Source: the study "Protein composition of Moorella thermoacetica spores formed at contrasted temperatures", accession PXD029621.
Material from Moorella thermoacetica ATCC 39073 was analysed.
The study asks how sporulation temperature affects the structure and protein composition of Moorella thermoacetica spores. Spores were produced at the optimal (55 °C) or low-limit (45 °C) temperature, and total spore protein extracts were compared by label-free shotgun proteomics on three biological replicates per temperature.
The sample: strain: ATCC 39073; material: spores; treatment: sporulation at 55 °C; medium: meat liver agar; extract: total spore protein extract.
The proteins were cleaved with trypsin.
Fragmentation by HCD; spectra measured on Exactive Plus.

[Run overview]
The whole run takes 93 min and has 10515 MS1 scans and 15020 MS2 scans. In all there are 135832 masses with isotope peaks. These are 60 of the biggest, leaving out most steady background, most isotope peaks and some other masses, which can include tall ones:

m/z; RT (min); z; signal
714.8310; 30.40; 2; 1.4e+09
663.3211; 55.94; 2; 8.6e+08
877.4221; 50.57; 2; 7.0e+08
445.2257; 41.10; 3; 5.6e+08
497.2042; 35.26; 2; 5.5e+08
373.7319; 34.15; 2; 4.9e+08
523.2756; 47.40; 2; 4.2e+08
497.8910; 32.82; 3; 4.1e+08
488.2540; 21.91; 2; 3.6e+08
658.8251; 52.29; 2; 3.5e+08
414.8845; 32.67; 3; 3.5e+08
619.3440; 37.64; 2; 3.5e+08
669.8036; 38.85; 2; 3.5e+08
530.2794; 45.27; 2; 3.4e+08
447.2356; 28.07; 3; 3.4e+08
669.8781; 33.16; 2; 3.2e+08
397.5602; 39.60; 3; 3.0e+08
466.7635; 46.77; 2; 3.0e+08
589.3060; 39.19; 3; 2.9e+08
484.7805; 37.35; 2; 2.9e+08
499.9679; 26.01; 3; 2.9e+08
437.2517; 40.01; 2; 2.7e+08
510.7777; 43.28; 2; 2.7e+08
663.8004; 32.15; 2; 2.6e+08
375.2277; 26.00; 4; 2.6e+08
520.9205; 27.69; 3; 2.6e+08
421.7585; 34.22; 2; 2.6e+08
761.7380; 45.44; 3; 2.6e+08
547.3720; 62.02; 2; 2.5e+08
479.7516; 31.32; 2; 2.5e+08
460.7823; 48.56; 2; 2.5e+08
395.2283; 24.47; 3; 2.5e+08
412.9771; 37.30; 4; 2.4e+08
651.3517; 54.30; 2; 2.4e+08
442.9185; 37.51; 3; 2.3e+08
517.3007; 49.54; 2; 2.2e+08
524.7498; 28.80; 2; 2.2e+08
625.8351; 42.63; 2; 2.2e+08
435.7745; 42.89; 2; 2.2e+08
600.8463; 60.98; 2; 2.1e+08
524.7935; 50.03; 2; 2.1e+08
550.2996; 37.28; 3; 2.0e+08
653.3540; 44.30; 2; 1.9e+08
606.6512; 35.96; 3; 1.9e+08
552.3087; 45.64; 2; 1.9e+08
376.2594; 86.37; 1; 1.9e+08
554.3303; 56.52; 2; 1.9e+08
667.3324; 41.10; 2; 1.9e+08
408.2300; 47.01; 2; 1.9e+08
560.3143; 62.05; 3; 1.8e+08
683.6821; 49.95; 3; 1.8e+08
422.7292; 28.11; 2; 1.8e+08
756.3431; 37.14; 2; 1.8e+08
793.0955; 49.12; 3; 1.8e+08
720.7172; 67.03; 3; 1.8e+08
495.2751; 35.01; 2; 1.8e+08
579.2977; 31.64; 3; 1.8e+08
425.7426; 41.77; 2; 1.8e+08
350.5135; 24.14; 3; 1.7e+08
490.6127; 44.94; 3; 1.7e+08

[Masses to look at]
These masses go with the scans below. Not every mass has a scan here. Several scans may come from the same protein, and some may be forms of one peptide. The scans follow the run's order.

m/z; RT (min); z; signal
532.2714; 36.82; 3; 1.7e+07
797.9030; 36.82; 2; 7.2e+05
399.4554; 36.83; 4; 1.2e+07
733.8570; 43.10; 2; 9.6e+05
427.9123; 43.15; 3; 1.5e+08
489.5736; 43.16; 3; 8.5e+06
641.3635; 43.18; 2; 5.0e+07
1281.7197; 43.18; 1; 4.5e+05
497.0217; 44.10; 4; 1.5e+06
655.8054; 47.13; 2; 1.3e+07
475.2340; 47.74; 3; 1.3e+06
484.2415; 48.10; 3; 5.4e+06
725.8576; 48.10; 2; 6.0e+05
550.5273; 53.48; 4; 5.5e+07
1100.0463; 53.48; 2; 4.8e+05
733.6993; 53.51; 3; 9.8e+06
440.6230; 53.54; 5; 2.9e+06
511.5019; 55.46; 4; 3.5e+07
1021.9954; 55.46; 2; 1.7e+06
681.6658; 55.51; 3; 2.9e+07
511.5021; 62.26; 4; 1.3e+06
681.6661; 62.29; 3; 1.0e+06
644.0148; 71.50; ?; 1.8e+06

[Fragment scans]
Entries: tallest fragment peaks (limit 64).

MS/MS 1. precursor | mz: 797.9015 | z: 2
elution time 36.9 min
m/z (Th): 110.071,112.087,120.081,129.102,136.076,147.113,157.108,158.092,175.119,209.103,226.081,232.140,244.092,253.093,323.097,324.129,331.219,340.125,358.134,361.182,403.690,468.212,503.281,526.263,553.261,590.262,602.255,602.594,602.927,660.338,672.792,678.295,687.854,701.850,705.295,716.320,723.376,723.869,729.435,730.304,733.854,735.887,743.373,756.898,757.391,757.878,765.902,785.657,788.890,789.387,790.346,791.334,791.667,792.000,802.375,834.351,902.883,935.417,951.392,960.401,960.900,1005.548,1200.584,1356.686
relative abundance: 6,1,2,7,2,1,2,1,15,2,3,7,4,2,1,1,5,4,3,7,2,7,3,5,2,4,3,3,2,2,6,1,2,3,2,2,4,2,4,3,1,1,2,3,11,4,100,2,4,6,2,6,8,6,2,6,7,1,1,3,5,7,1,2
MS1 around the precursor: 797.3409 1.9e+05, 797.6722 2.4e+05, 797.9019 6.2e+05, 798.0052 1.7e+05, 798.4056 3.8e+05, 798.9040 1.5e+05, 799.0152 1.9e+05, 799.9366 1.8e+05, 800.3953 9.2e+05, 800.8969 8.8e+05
Interpretation: KM[Oxidation]QADFEGVLERR
Assignment confidence: secure
Labelled peaks:
prec-CH4SO++ 765.902
y1 175.119
y8 1005.548
prec-NH3++ 789.387
y2 331.219
b5-CH4SO 526.263
prec-H2O++ 788.890
b5 590.262
y6 729.435
y8++ 503.281
immonium F 120.081
b12-CH4SO 1356.686
b7-CH4SO 802.375
y1-H2O 157.108
y11++ 660.338
b11-CH4SO 1200.584
y12++ 733.854
y1-NH3 158.092
immonium R-NH3 112.087

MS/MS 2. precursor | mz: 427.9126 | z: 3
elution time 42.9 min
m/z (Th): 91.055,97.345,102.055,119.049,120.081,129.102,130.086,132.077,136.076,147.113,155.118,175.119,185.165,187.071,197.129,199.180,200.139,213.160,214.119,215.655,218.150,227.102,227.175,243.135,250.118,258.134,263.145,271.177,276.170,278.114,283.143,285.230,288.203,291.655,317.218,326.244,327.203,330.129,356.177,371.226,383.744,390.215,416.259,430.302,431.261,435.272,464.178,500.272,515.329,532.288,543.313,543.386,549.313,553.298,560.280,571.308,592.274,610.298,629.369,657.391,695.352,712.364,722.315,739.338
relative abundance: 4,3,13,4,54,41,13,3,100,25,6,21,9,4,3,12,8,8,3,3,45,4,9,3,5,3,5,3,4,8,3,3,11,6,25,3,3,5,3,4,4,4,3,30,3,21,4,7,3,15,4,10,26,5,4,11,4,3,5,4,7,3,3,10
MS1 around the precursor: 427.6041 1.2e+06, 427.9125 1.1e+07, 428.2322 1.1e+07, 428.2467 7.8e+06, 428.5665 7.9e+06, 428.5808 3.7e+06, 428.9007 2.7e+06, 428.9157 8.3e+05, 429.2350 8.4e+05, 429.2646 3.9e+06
Interpretation: FKNYGEILVAK
Assignment confidence: secure
Labelled peaks:
immonium Y 136.076
immonium F 120.081
y2 218.150
y1-H2O 129.102
y4 430.302
y1 147.113
y3 317.218
y1-NH3 130.086
immonium E 102.055
int IL-CO 199.180
y5 543.386
b6 739.338
int IL 227.175
int LV-CO 185.165
y2-H2O 200.139
int NY 278.114
int LV 213.160
int NY-CO 250.118
int NYGE 464.178
b2 276.170
b3 390.215
int GE 187.071
y4++ 215.655
int EI 243.135
b6-NH3 722.315
int ILV 326.244
b5 610.298
Likely co-fragmented peptide: KIEEAYNFIR/3 at m/z 428.23, with y1 175.119, y2 288.203, b3 371.226, y3 435.272, b4 500.272, y4 549.313, b5 571.308

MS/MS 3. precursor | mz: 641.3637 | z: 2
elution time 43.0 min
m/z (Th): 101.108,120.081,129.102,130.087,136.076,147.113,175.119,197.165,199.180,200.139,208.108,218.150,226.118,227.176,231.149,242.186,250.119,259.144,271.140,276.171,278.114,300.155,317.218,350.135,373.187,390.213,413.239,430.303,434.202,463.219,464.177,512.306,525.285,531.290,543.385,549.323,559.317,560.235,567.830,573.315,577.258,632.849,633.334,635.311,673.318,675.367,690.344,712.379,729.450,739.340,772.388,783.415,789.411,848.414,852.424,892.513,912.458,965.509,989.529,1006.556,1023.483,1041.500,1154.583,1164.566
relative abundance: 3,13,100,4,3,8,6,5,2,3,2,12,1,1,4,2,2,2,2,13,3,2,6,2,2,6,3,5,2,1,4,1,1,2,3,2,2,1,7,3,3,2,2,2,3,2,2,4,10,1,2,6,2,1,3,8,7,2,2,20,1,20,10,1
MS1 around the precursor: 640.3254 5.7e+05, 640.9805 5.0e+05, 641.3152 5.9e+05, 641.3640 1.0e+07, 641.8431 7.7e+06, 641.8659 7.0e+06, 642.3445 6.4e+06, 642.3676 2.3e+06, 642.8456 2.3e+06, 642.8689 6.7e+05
The same neutral mass as scan 2, at another charge and at about the same time. The peaks in common include that scan's b2, b3, b6, y1, y2, y3, y4 and y5.
Interpretation: FKNYGEILVAK
Assignment confidence: secure
Labelled peaks:
y1-H2O 129.102
y9 1006.556
b2 276.171
immonium F 120.081
y2 218.150
y7 729.450
y1 147.113
y8 892.513
y10++ 567.830
y3 317.218
b3 390.213
y4 430.303
int NYGE 464.177
y1-NH3 130.087
immonium K 101.108
y5 543.385
immonium Y 136.076
y2-H2O 200.139
b7 852.424
int GEIL 413.239
b2-NH3 259.144
int GEI 300.155
y9-NH3 989.529
b8 965.509
y10-NH3++ 559.317
int YGE 350.135
b3-NH3 373.187
prec-NH3++ 632.849
int YGEI 463.219
b6 739.340
Likely co-fragmented peptide: KIEEAYNFIR/2 at m/z 641.84, with y1 175.119, b2 242.186, y5 712.379, y6 783.415, b7 848.414, y7 912.458, y8 1041.500, y9 1154.583

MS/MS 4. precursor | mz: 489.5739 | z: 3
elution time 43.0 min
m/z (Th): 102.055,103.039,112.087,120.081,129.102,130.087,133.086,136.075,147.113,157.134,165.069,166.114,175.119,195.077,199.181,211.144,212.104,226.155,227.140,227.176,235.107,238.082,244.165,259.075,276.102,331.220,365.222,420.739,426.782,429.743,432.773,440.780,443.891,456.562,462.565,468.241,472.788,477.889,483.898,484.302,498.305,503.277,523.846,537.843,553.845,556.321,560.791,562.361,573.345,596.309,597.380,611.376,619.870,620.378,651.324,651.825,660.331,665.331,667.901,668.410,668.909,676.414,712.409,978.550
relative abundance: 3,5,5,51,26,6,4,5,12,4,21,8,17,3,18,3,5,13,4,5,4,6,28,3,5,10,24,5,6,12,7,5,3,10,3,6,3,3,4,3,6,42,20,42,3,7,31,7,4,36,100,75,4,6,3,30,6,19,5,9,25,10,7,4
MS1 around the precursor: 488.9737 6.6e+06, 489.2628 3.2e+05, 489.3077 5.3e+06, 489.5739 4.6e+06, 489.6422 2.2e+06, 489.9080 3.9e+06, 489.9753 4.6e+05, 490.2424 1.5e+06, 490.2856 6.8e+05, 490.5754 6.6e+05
Compared with scan 1, this peptide measures about 128.09 Da lighter. Shared peaks include that scan's y1, y2 and y8++.
Interpretation: M[Oxidation]QADFEGVLERR
Assignment confidence: secure
Labelled peaks:
immonium F 120.081
y8++ 503.277
y10++ 596.309
y9++ 560.791
y11-NH3++ 651.825
y6++ 365.222
y1 175.119
y7++ 429.743
y2 331.220
y2++ 166.114
y4-NH3 556.321
y6-NH3 712.409
int VLER 498.305
prec-CH4SO+++ 468.241
b2 276.102
y7-H2O++ 420.739
immonium R-NH3 112.087
b2-CH4SO 212.104
y4 573.345
prec-NH3+++ 483.898
immonium E 102.055
b2-NH3 259.075

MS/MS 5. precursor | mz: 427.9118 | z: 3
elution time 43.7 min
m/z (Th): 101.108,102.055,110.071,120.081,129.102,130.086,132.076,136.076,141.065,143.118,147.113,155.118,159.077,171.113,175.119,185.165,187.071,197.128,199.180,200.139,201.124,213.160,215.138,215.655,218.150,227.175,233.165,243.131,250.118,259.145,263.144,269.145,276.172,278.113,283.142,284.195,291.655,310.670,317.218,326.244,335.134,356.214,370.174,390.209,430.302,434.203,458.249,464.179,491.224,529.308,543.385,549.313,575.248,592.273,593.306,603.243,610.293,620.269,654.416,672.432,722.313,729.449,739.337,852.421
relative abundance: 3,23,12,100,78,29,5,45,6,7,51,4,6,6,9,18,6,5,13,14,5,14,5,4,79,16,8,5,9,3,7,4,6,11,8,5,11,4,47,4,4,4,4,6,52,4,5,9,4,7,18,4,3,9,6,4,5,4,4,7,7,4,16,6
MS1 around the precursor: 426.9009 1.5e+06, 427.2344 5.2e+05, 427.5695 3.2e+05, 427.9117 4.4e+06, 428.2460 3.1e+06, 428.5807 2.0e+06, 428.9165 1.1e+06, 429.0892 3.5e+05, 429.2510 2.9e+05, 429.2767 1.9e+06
Same neutral mass as scan 3, at another charge. The peaks in common include scan 3's b6, b7, y1, y2, y3, y4, y5 and y7.
Interpretation: FKNYGEILVAK
Assignment confidence: secure
Labelled peaks:
immonium F 120.081
y2 218.150
y1-H2O 129.102
y4 430.302
y1 147.113
y3 317.218
immonium Y 136.076
y1-NH3 130.086
immonium E 102.055
y5 543.385
int LV-CO 185.165
int IL 227.175
b6 739.337
y2-H2O 200.139
int LV 213.160
int IL-CO 199.180
int NY 278.113
int NYGE 464.179
int NY-CO 250.118
int VA-CO 143.118
y6 672.432
b6-NH3 722.313
int GE 187.071
int GE-CO 159.077
b3 390.209
int VA 171.113
b7 852.421
b2 276.172
b5 610.293
int EI 243.131
int LVA 284.195
int EI-CO 215.138
y2-NH3 201.124
int ILV 326.244
y4++ 215.655
b6++ 370.174
int NYG 335.134
y6-H2O 654.416
y7 729.449
b2-NH3 259.145
immonium K 101.108

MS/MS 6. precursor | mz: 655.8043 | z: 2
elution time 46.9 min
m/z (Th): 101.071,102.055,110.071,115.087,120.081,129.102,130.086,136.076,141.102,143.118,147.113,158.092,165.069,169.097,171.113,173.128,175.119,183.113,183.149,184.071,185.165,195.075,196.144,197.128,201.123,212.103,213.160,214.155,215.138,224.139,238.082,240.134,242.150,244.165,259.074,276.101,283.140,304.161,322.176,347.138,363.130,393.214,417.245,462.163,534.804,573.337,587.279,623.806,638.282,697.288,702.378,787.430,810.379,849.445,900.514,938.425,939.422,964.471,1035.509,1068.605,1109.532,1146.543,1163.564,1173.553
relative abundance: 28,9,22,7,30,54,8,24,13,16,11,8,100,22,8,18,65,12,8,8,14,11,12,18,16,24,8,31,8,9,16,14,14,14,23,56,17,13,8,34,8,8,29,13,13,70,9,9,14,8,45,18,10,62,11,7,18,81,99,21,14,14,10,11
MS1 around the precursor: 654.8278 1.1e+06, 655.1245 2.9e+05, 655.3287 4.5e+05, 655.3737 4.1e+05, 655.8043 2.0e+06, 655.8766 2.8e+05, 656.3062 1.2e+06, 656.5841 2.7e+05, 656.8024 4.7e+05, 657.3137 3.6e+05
Relative to scan 4, this peptide measures about 156.11 Da lighter. Shared peaks include that scan's b2 and y1. Moved by the same mass: scan 4's y4 to 417.245 (y3 here).
Interpretation: M[Oxidation]QADFEGVLER
Assignment confidence: secure
Labelled peaks:
y9 1035.509
y8 964.471
y5 573.337
y1 175.119
y7 849.445
b2 276.101
y6 702.378
b3 347.138
immonium F 120.081
y3 417.245
immonium Q 101.071
b2-CH4SO 212.103
b2-NH3 259.074
b3-CH4SO 283.140
int VL-CO 185.165
y10-NH3 1146.543
y2 304.161
b4 462.163
y10 1163.564
prec-CH4SO++ 623.806
immonium E 102.055
int VL 213.160
y1-NH3 158.092

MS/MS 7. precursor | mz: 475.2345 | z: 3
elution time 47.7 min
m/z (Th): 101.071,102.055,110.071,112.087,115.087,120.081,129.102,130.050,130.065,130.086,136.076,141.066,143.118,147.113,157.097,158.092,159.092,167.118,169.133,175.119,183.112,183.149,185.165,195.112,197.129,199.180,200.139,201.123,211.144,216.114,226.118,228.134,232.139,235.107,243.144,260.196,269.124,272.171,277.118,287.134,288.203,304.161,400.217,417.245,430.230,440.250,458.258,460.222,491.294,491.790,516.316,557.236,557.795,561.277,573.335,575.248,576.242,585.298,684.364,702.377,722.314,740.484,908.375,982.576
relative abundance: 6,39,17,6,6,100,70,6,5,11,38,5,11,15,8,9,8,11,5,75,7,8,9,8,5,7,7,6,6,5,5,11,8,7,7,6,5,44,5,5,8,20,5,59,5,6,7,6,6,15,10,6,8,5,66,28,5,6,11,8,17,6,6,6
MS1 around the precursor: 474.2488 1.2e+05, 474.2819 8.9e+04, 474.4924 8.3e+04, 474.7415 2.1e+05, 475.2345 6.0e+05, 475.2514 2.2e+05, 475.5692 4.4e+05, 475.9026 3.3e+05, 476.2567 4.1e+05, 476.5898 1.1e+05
Against scan 6, the neutral mass is about 113.09 Da heavier. Shared peaks include that scan's y1, y2, y3, y5 and y6. Moved by the same mass: scan 6's b3 to 460.222 (b4 here), b4 to 575.248 (b5 here).
Interpretation: KMQ[Deamidated]ADFEGVLER
Assignment confidence: probable
Labelled peaks:
immonium F 120.081
y1 175.119
int GV-CO 129.102
y5 573.335
y3 417.245
immonium E 102.055
b5 575.248
y2 304.161
b6 722.314
y6-H2O 684.364
y4 516.316
y1-NH3 158.092
y6 702.377
int GV 157.097
immonium R-NH3 112.087
b8 908.375
b5-H2O 557.236
b4 460.222
int FE 277.118
y2-NH3 287.134
y3-NH3 400.217

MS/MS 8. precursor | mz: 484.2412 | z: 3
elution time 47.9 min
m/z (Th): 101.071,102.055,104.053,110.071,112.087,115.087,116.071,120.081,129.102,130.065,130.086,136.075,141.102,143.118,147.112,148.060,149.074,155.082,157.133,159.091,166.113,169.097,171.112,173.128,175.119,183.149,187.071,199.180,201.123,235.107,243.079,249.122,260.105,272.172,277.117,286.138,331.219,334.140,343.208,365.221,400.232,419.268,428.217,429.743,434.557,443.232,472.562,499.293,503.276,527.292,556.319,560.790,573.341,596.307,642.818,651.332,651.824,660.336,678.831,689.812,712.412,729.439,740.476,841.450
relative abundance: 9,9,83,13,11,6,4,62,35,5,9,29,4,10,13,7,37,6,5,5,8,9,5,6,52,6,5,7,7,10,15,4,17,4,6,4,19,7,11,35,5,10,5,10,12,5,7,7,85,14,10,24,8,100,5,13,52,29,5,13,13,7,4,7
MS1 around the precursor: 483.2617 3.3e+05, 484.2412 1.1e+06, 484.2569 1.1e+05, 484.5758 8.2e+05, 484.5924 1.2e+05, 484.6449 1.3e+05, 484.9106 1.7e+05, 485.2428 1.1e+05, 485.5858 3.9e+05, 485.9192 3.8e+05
Against scan 4, the neutral mass is about 16.00 Da lighter. The peaks in common include that scan's y2, y2++, y4, y6++, y7++, y8++, y9++ and y10++. Shifted by that mass: scan 4's b2 to 260.105.
Interpretation: MQADFEGVLERR
Assignment confidence: secure
Labelled peaks:
y10++ 596.307
y8++ 503.276
immonium M 104.053
immonium F 120.081
y1 175.119
y11-NH3++ 651.824
y6++ 365.221
y11++ 660.336
y9++ 560.790
y2 331.219
b2 260.105
b2-NH3 243.079
y11-H2O++ 651.332
y6-NH3 712.412
immonium R-NH3 112.087
y4-NH3 556.319
y7++ 429.743
immonium E 102.055
immonium Q 101.071
y4 573.341
y2++ 166.113
y7-NH3 841.450
y6 729.439
int ADF 334.140
int FE 277.117
y3-NH3 443.232
int AD 187.071
int EGV 286.138
int FE-CO 249.122

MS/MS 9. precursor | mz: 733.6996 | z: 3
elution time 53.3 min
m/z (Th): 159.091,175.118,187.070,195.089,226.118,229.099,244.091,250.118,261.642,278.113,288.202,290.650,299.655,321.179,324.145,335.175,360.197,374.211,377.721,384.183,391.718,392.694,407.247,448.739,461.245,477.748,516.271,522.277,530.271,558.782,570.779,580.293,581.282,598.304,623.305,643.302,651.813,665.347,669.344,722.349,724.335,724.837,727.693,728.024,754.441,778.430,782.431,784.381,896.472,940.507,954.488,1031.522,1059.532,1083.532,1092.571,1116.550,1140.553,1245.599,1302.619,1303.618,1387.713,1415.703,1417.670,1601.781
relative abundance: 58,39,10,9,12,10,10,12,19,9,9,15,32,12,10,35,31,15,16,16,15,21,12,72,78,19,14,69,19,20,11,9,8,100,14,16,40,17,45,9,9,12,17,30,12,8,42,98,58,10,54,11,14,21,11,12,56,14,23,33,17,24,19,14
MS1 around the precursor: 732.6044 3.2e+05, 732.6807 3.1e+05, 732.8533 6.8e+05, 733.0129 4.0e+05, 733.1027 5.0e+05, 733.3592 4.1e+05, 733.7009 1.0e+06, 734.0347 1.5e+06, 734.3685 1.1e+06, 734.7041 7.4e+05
Interpretation: RIHDFINYGEGLWHTGQR
Assignment confidence: secure
Labelled peaks:
y5 598.304
y6 784.381
y4 461.245
b7++ 448.739
b4 522.277
immonium W 159.091
b7 896.472
y10 1140.553
y8 954.488
b5 669.344
b6 782.431
b11++ 651.813
y1 175.118
b5++ 335.175
y11 1303.618
y5++ 299.655
y3 360.197
prec-NH3+++ 728.024
b12 1415.703
b11 1302.619
y6++ 392.694
y9 1083.532
b9++ 558.782
b8++ 530.271
y8++ 477.748
b4++ 261.642
a12 1387.713
prec-H2O+++ 727.693
y6-NH3++ 384.183
b11-NH3++ 643.302
b6++ 391.718
y5-H2O++ 290.650
b13 1601.781
b10 1245.599
b10++ 623.305
b8 1059.532
b3 407.247
int NY-CO 250.118
b9 1116.550
y10++ 570.779
int GEG 244.091
int WH 324.145
int GE 187.070
int NY 278.113
y5-H2O 580.293
y5-NH3 581.282

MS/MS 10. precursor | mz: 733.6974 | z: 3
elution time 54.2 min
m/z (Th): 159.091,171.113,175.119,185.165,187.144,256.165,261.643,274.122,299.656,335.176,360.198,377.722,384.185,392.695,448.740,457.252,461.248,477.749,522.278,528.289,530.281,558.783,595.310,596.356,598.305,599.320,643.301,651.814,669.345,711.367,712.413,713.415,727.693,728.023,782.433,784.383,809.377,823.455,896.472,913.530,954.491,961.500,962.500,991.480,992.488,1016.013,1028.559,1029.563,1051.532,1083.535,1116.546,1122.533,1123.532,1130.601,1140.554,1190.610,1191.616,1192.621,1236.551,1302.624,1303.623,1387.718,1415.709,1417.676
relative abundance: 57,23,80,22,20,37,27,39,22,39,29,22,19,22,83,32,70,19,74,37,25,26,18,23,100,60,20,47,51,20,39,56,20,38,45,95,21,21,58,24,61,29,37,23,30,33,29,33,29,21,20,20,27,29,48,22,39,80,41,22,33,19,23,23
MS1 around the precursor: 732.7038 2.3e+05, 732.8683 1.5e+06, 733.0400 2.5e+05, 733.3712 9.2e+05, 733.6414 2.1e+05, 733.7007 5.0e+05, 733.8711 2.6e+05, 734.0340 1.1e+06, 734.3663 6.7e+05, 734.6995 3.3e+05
The same precursor as scan 9. Recurring here: that scan's y5++, y6, y6++, y8, y8++, y9, y10 and y11.
Interpretation: RIHDFINYGEGLWHTGQR
Assignment confidence: secure
Labelled peaks:
y5 598.305
y6 784.383
b7++ 448.740
y1 175.119
b4 522.278
y4 461.248
y8 954.491
b7 896.472
immonium W 159.091
b5 669.345
y10 1140.554
b11++ 651.814
b6 782.433
b5++ 335.176
prec-NH3+++ 728.023
y11 1303.623
y3 360.198
y10-NH3 1123.532
b4++ 261.643
b9++ 558.783
int GL 171.113
b12 1415.709
b11 1302.624
y6++ 392.695
y5++ 299.656
y9 1083.535
y10-H2O 1122.533
prec-H2O+++ 727.693
b9 1116.546
b11-NH3++ 643.301
y6-NH3++ 384.185
a12 1387.718
y8++ 477.749
Likely co-fragmented peptide: LC[Carbamidomethyl]YDSILAAGPGAR/2 at m/z 732.37, with b2 274.122, y5 457.252, y6 528.289, y8 712.413, y12 1190.610

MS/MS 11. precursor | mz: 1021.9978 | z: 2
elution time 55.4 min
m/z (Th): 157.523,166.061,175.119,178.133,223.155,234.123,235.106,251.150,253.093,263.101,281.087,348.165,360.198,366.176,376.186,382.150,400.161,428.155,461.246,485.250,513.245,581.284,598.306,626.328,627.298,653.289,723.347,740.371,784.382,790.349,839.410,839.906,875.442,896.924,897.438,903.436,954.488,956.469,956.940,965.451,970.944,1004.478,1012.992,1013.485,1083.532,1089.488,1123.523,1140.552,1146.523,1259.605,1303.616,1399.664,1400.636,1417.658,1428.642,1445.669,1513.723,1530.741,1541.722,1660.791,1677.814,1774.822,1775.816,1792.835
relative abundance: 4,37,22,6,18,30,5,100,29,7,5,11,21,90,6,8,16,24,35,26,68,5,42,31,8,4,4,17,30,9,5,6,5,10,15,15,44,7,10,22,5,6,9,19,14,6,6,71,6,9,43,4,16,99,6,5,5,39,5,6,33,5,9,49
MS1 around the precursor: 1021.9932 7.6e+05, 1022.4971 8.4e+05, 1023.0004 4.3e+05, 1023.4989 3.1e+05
Against scan 10, the neutral mass is about 156.09 Da lighter. The peaks in common include scan 10's y3, y4, y5, y6, y8, y9, y10 and y11. Moved by the same mass: that scan's b5 to 513.245 (b4 here), b6 to 626.328 (b5 here), b7 to 740.371 (b6 here), b11 to 1146.523 (b10 here), b12 to 1259.605 (b11 here).
Interpretation: IHDFINYGEGLWHTGQR
Assignment confidence: secure
Labelled peaks:
b2 251.150
y12 1417.658
b3 366.176
y10 1140.552
b4 513.245
y15 1792.835
y8 954.488
y11 1303.616
y5 598.306
y13 1530.741
y4 461.246
y14 1677.814
b5 626.328
y6 784.382
int HD 253.093
a4 485.250
y1 175.119
y16++ 965.451
y3 360.198
prec-NH3++ 1013.485
a2 223.155
b6 740.371
y12-NH3 1400.636
int HDF 400.161
b7 903.436
y9 1083.532
b3-H2O 348.165
y15++ 896.924
y16-NH3++ 956.940
y15-NH3 1775.816
b11 1259.605
prec-H2O++ 1012.992
int DF 263.101
int DFI 376.186
b10 1146.523
y14++ isotope 839.906
y10-NH3 1123.523
y14-NH3 1660.791
a7 875.442
y14++ 839.410
y15-H2O 1774.822
b12 1445.669
y13-NH3 1513.723
int DF-CO 235.106
b12++ 723.347

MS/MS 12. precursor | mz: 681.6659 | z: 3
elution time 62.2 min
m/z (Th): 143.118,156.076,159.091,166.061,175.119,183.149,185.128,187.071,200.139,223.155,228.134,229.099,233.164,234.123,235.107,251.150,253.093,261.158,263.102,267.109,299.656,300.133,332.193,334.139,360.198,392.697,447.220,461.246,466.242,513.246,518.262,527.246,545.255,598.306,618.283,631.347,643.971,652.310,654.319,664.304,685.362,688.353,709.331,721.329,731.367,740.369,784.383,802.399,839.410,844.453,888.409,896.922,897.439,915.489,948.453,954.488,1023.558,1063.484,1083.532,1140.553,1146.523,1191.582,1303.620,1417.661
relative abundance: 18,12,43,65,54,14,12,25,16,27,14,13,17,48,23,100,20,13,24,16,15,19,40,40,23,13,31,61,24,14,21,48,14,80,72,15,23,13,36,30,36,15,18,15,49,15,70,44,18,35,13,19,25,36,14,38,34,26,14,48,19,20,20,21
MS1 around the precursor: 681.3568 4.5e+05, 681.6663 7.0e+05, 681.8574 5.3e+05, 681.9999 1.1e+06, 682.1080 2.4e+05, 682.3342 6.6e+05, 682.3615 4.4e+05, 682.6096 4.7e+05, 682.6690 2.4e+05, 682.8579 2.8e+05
The same neutral mass as scan 11, at another charge, but 7 min later. The peaks in common include that scan's y6, y8, y9, y10, y11, y12, y14++ and y15++.
Interpretation: IHDFINYGEGLWHTGQR
Assignment confidence: secure
Labelled peaks:
b2 251.150
y5 598.306
y6 784.383
y4 461.246
y1 175.119
y10 1140.553
immonium W 159.091
y8 954.488
a2 223.155
int GE 187.071
int DF 263.102
int DF-CO 235.107
y3 360.198
y16+++ 643.971
y12 1417.661
int HD 253.093
y11 1303.620
b10 1146.523
y15++ 896.922
y12++ 709.331
y14++ 839.410
int FI-CO 233.164
int IN-CO 200.139
y5++ 299.656
b6 740.369
b4 513.246
b9++ 545.255
y9 1083.532
int IN 228.134
y11++ 652.310
int FI 261.158
y6++ 392.697
y15-NH3++ 888.409

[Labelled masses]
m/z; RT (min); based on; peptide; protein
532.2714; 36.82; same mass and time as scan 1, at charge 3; KM[Oxidation]QADFEGVLERR; Carbon monoxide dehydrogenase/acetyl-CoA synthase subunit alpha (P27988)
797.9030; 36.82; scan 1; KM[Oxidation]QADFEGVLERR; Carbon monoxide dehydrogenase/acetyl-CoA synthase subunit alpha (P27988)
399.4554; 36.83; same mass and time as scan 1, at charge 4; KM[Oxidation]QADFEGVLERR; Carbon monoxide dehydrogenase/acetyl-CoA synthase subunit alpha (P27988)
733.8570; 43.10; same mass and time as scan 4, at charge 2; M[Oxidation]QADFEGVLERR; Carbon monoxide dehydrogenase/acetyl-CoA synthase subunit alpha (P27988)
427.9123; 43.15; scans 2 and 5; FKNYGEILVAK; Carbon monoxide dehydrogenase/acetyl-CoA synthase subunit alpha (P27988)
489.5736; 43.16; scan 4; M[Oxidation]QADFEGVLERR; Carbon monoxide dehydrogenase/acetyl-CoA synthase subunit alpha (P27988)
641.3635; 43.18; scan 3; FKNYGEILVAK; Carbon monoxide dehydrogenase/acetyl-CoA synthase subunit alpha (P27988)
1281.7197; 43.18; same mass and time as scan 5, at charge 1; FKNYGEILVAK; Carbon monoxide dehydrogenase/acetyl-CoA synthase subunit alpha (P27988)
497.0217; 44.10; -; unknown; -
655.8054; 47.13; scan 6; M[Oxidation]QADFEGVLER; Carbon monoxide dehydrogenase/acetyl-CoA synthase subunit alpha (P27988)
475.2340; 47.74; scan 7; KMQ[Deamidated]ADFEGVLER; Carbon monoxide dehydrogenase/acetyl-CoA synthase subunit alpha (P27988)
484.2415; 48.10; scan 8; MQADFEGVLERR; Carbon monoxide dehydrogenase/acetyl-CoA synthase subunit alpha (P27988)
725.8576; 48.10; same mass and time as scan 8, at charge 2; MQADFEGVLERR; Carbon monoxide dehydrogenase/acetyl-CoA synthase subunit alpha (P27988)
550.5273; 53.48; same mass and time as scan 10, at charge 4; RIHDFINYGEGLWHTGQR; Carbon monoxide dehydrogenase/acetyl-CoA synthase subunit alpha (P27988)
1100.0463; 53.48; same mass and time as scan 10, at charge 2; RIHDFINYGEGLWHTGQR; Carbon monoxide dehydrogenase/acetyl-CoA synthase subunit alpha (P27988)
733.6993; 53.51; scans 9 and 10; RIHDFINYGEGLWHTGQR; Carbon monoxide dehydrogenase/acetyl-CoA synthase subunit alpha (P27988)
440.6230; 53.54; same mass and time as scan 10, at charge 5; RIHDFINYGEGLWHTGQR; Carbon monoxide dehydrogenase/acetyl-CoA synthase subunit alpha (P27988)
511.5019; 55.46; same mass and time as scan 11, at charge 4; IHDFINYGEGLWHTGQR; Carbon monoxide dehydrogenase/acetyl-CoA synthase subunit alpha (P27988)
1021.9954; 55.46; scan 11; IHDFINYGEGLWHTGQR; Carbon monoxide dehydrogenase/acetyl-CoA synthase subunit alpha (P27988)
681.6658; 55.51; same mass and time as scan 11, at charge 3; IHDFINYGEGLWHTGQR; Carbon monoxide dehydrogenase/acetyl-CoA synthase subunit alpha (P27988)
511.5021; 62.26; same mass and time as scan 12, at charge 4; IHDFINYGEGLWHTGQR; Carbon monoxide dehydrogenase/acetyl-CoA synthase subunit alpha (P27988)
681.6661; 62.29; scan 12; IHDFINYGEGLWHTGQR; Carbon monoxide dehydrogenase/acetyl-CoA synthase subunit alpha (P27988)
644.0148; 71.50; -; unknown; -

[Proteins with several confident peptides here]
- Scans 1, 2, 3, 4, 5, 6, 7, 8, 9, 10, 11 and 12: 7 peptides of Carbon monoxide dehydrogenase/acetyl-CoA synthase subunit alpha (P27988). These scans cover residues 394-423 and 441-451 of its 729 residues.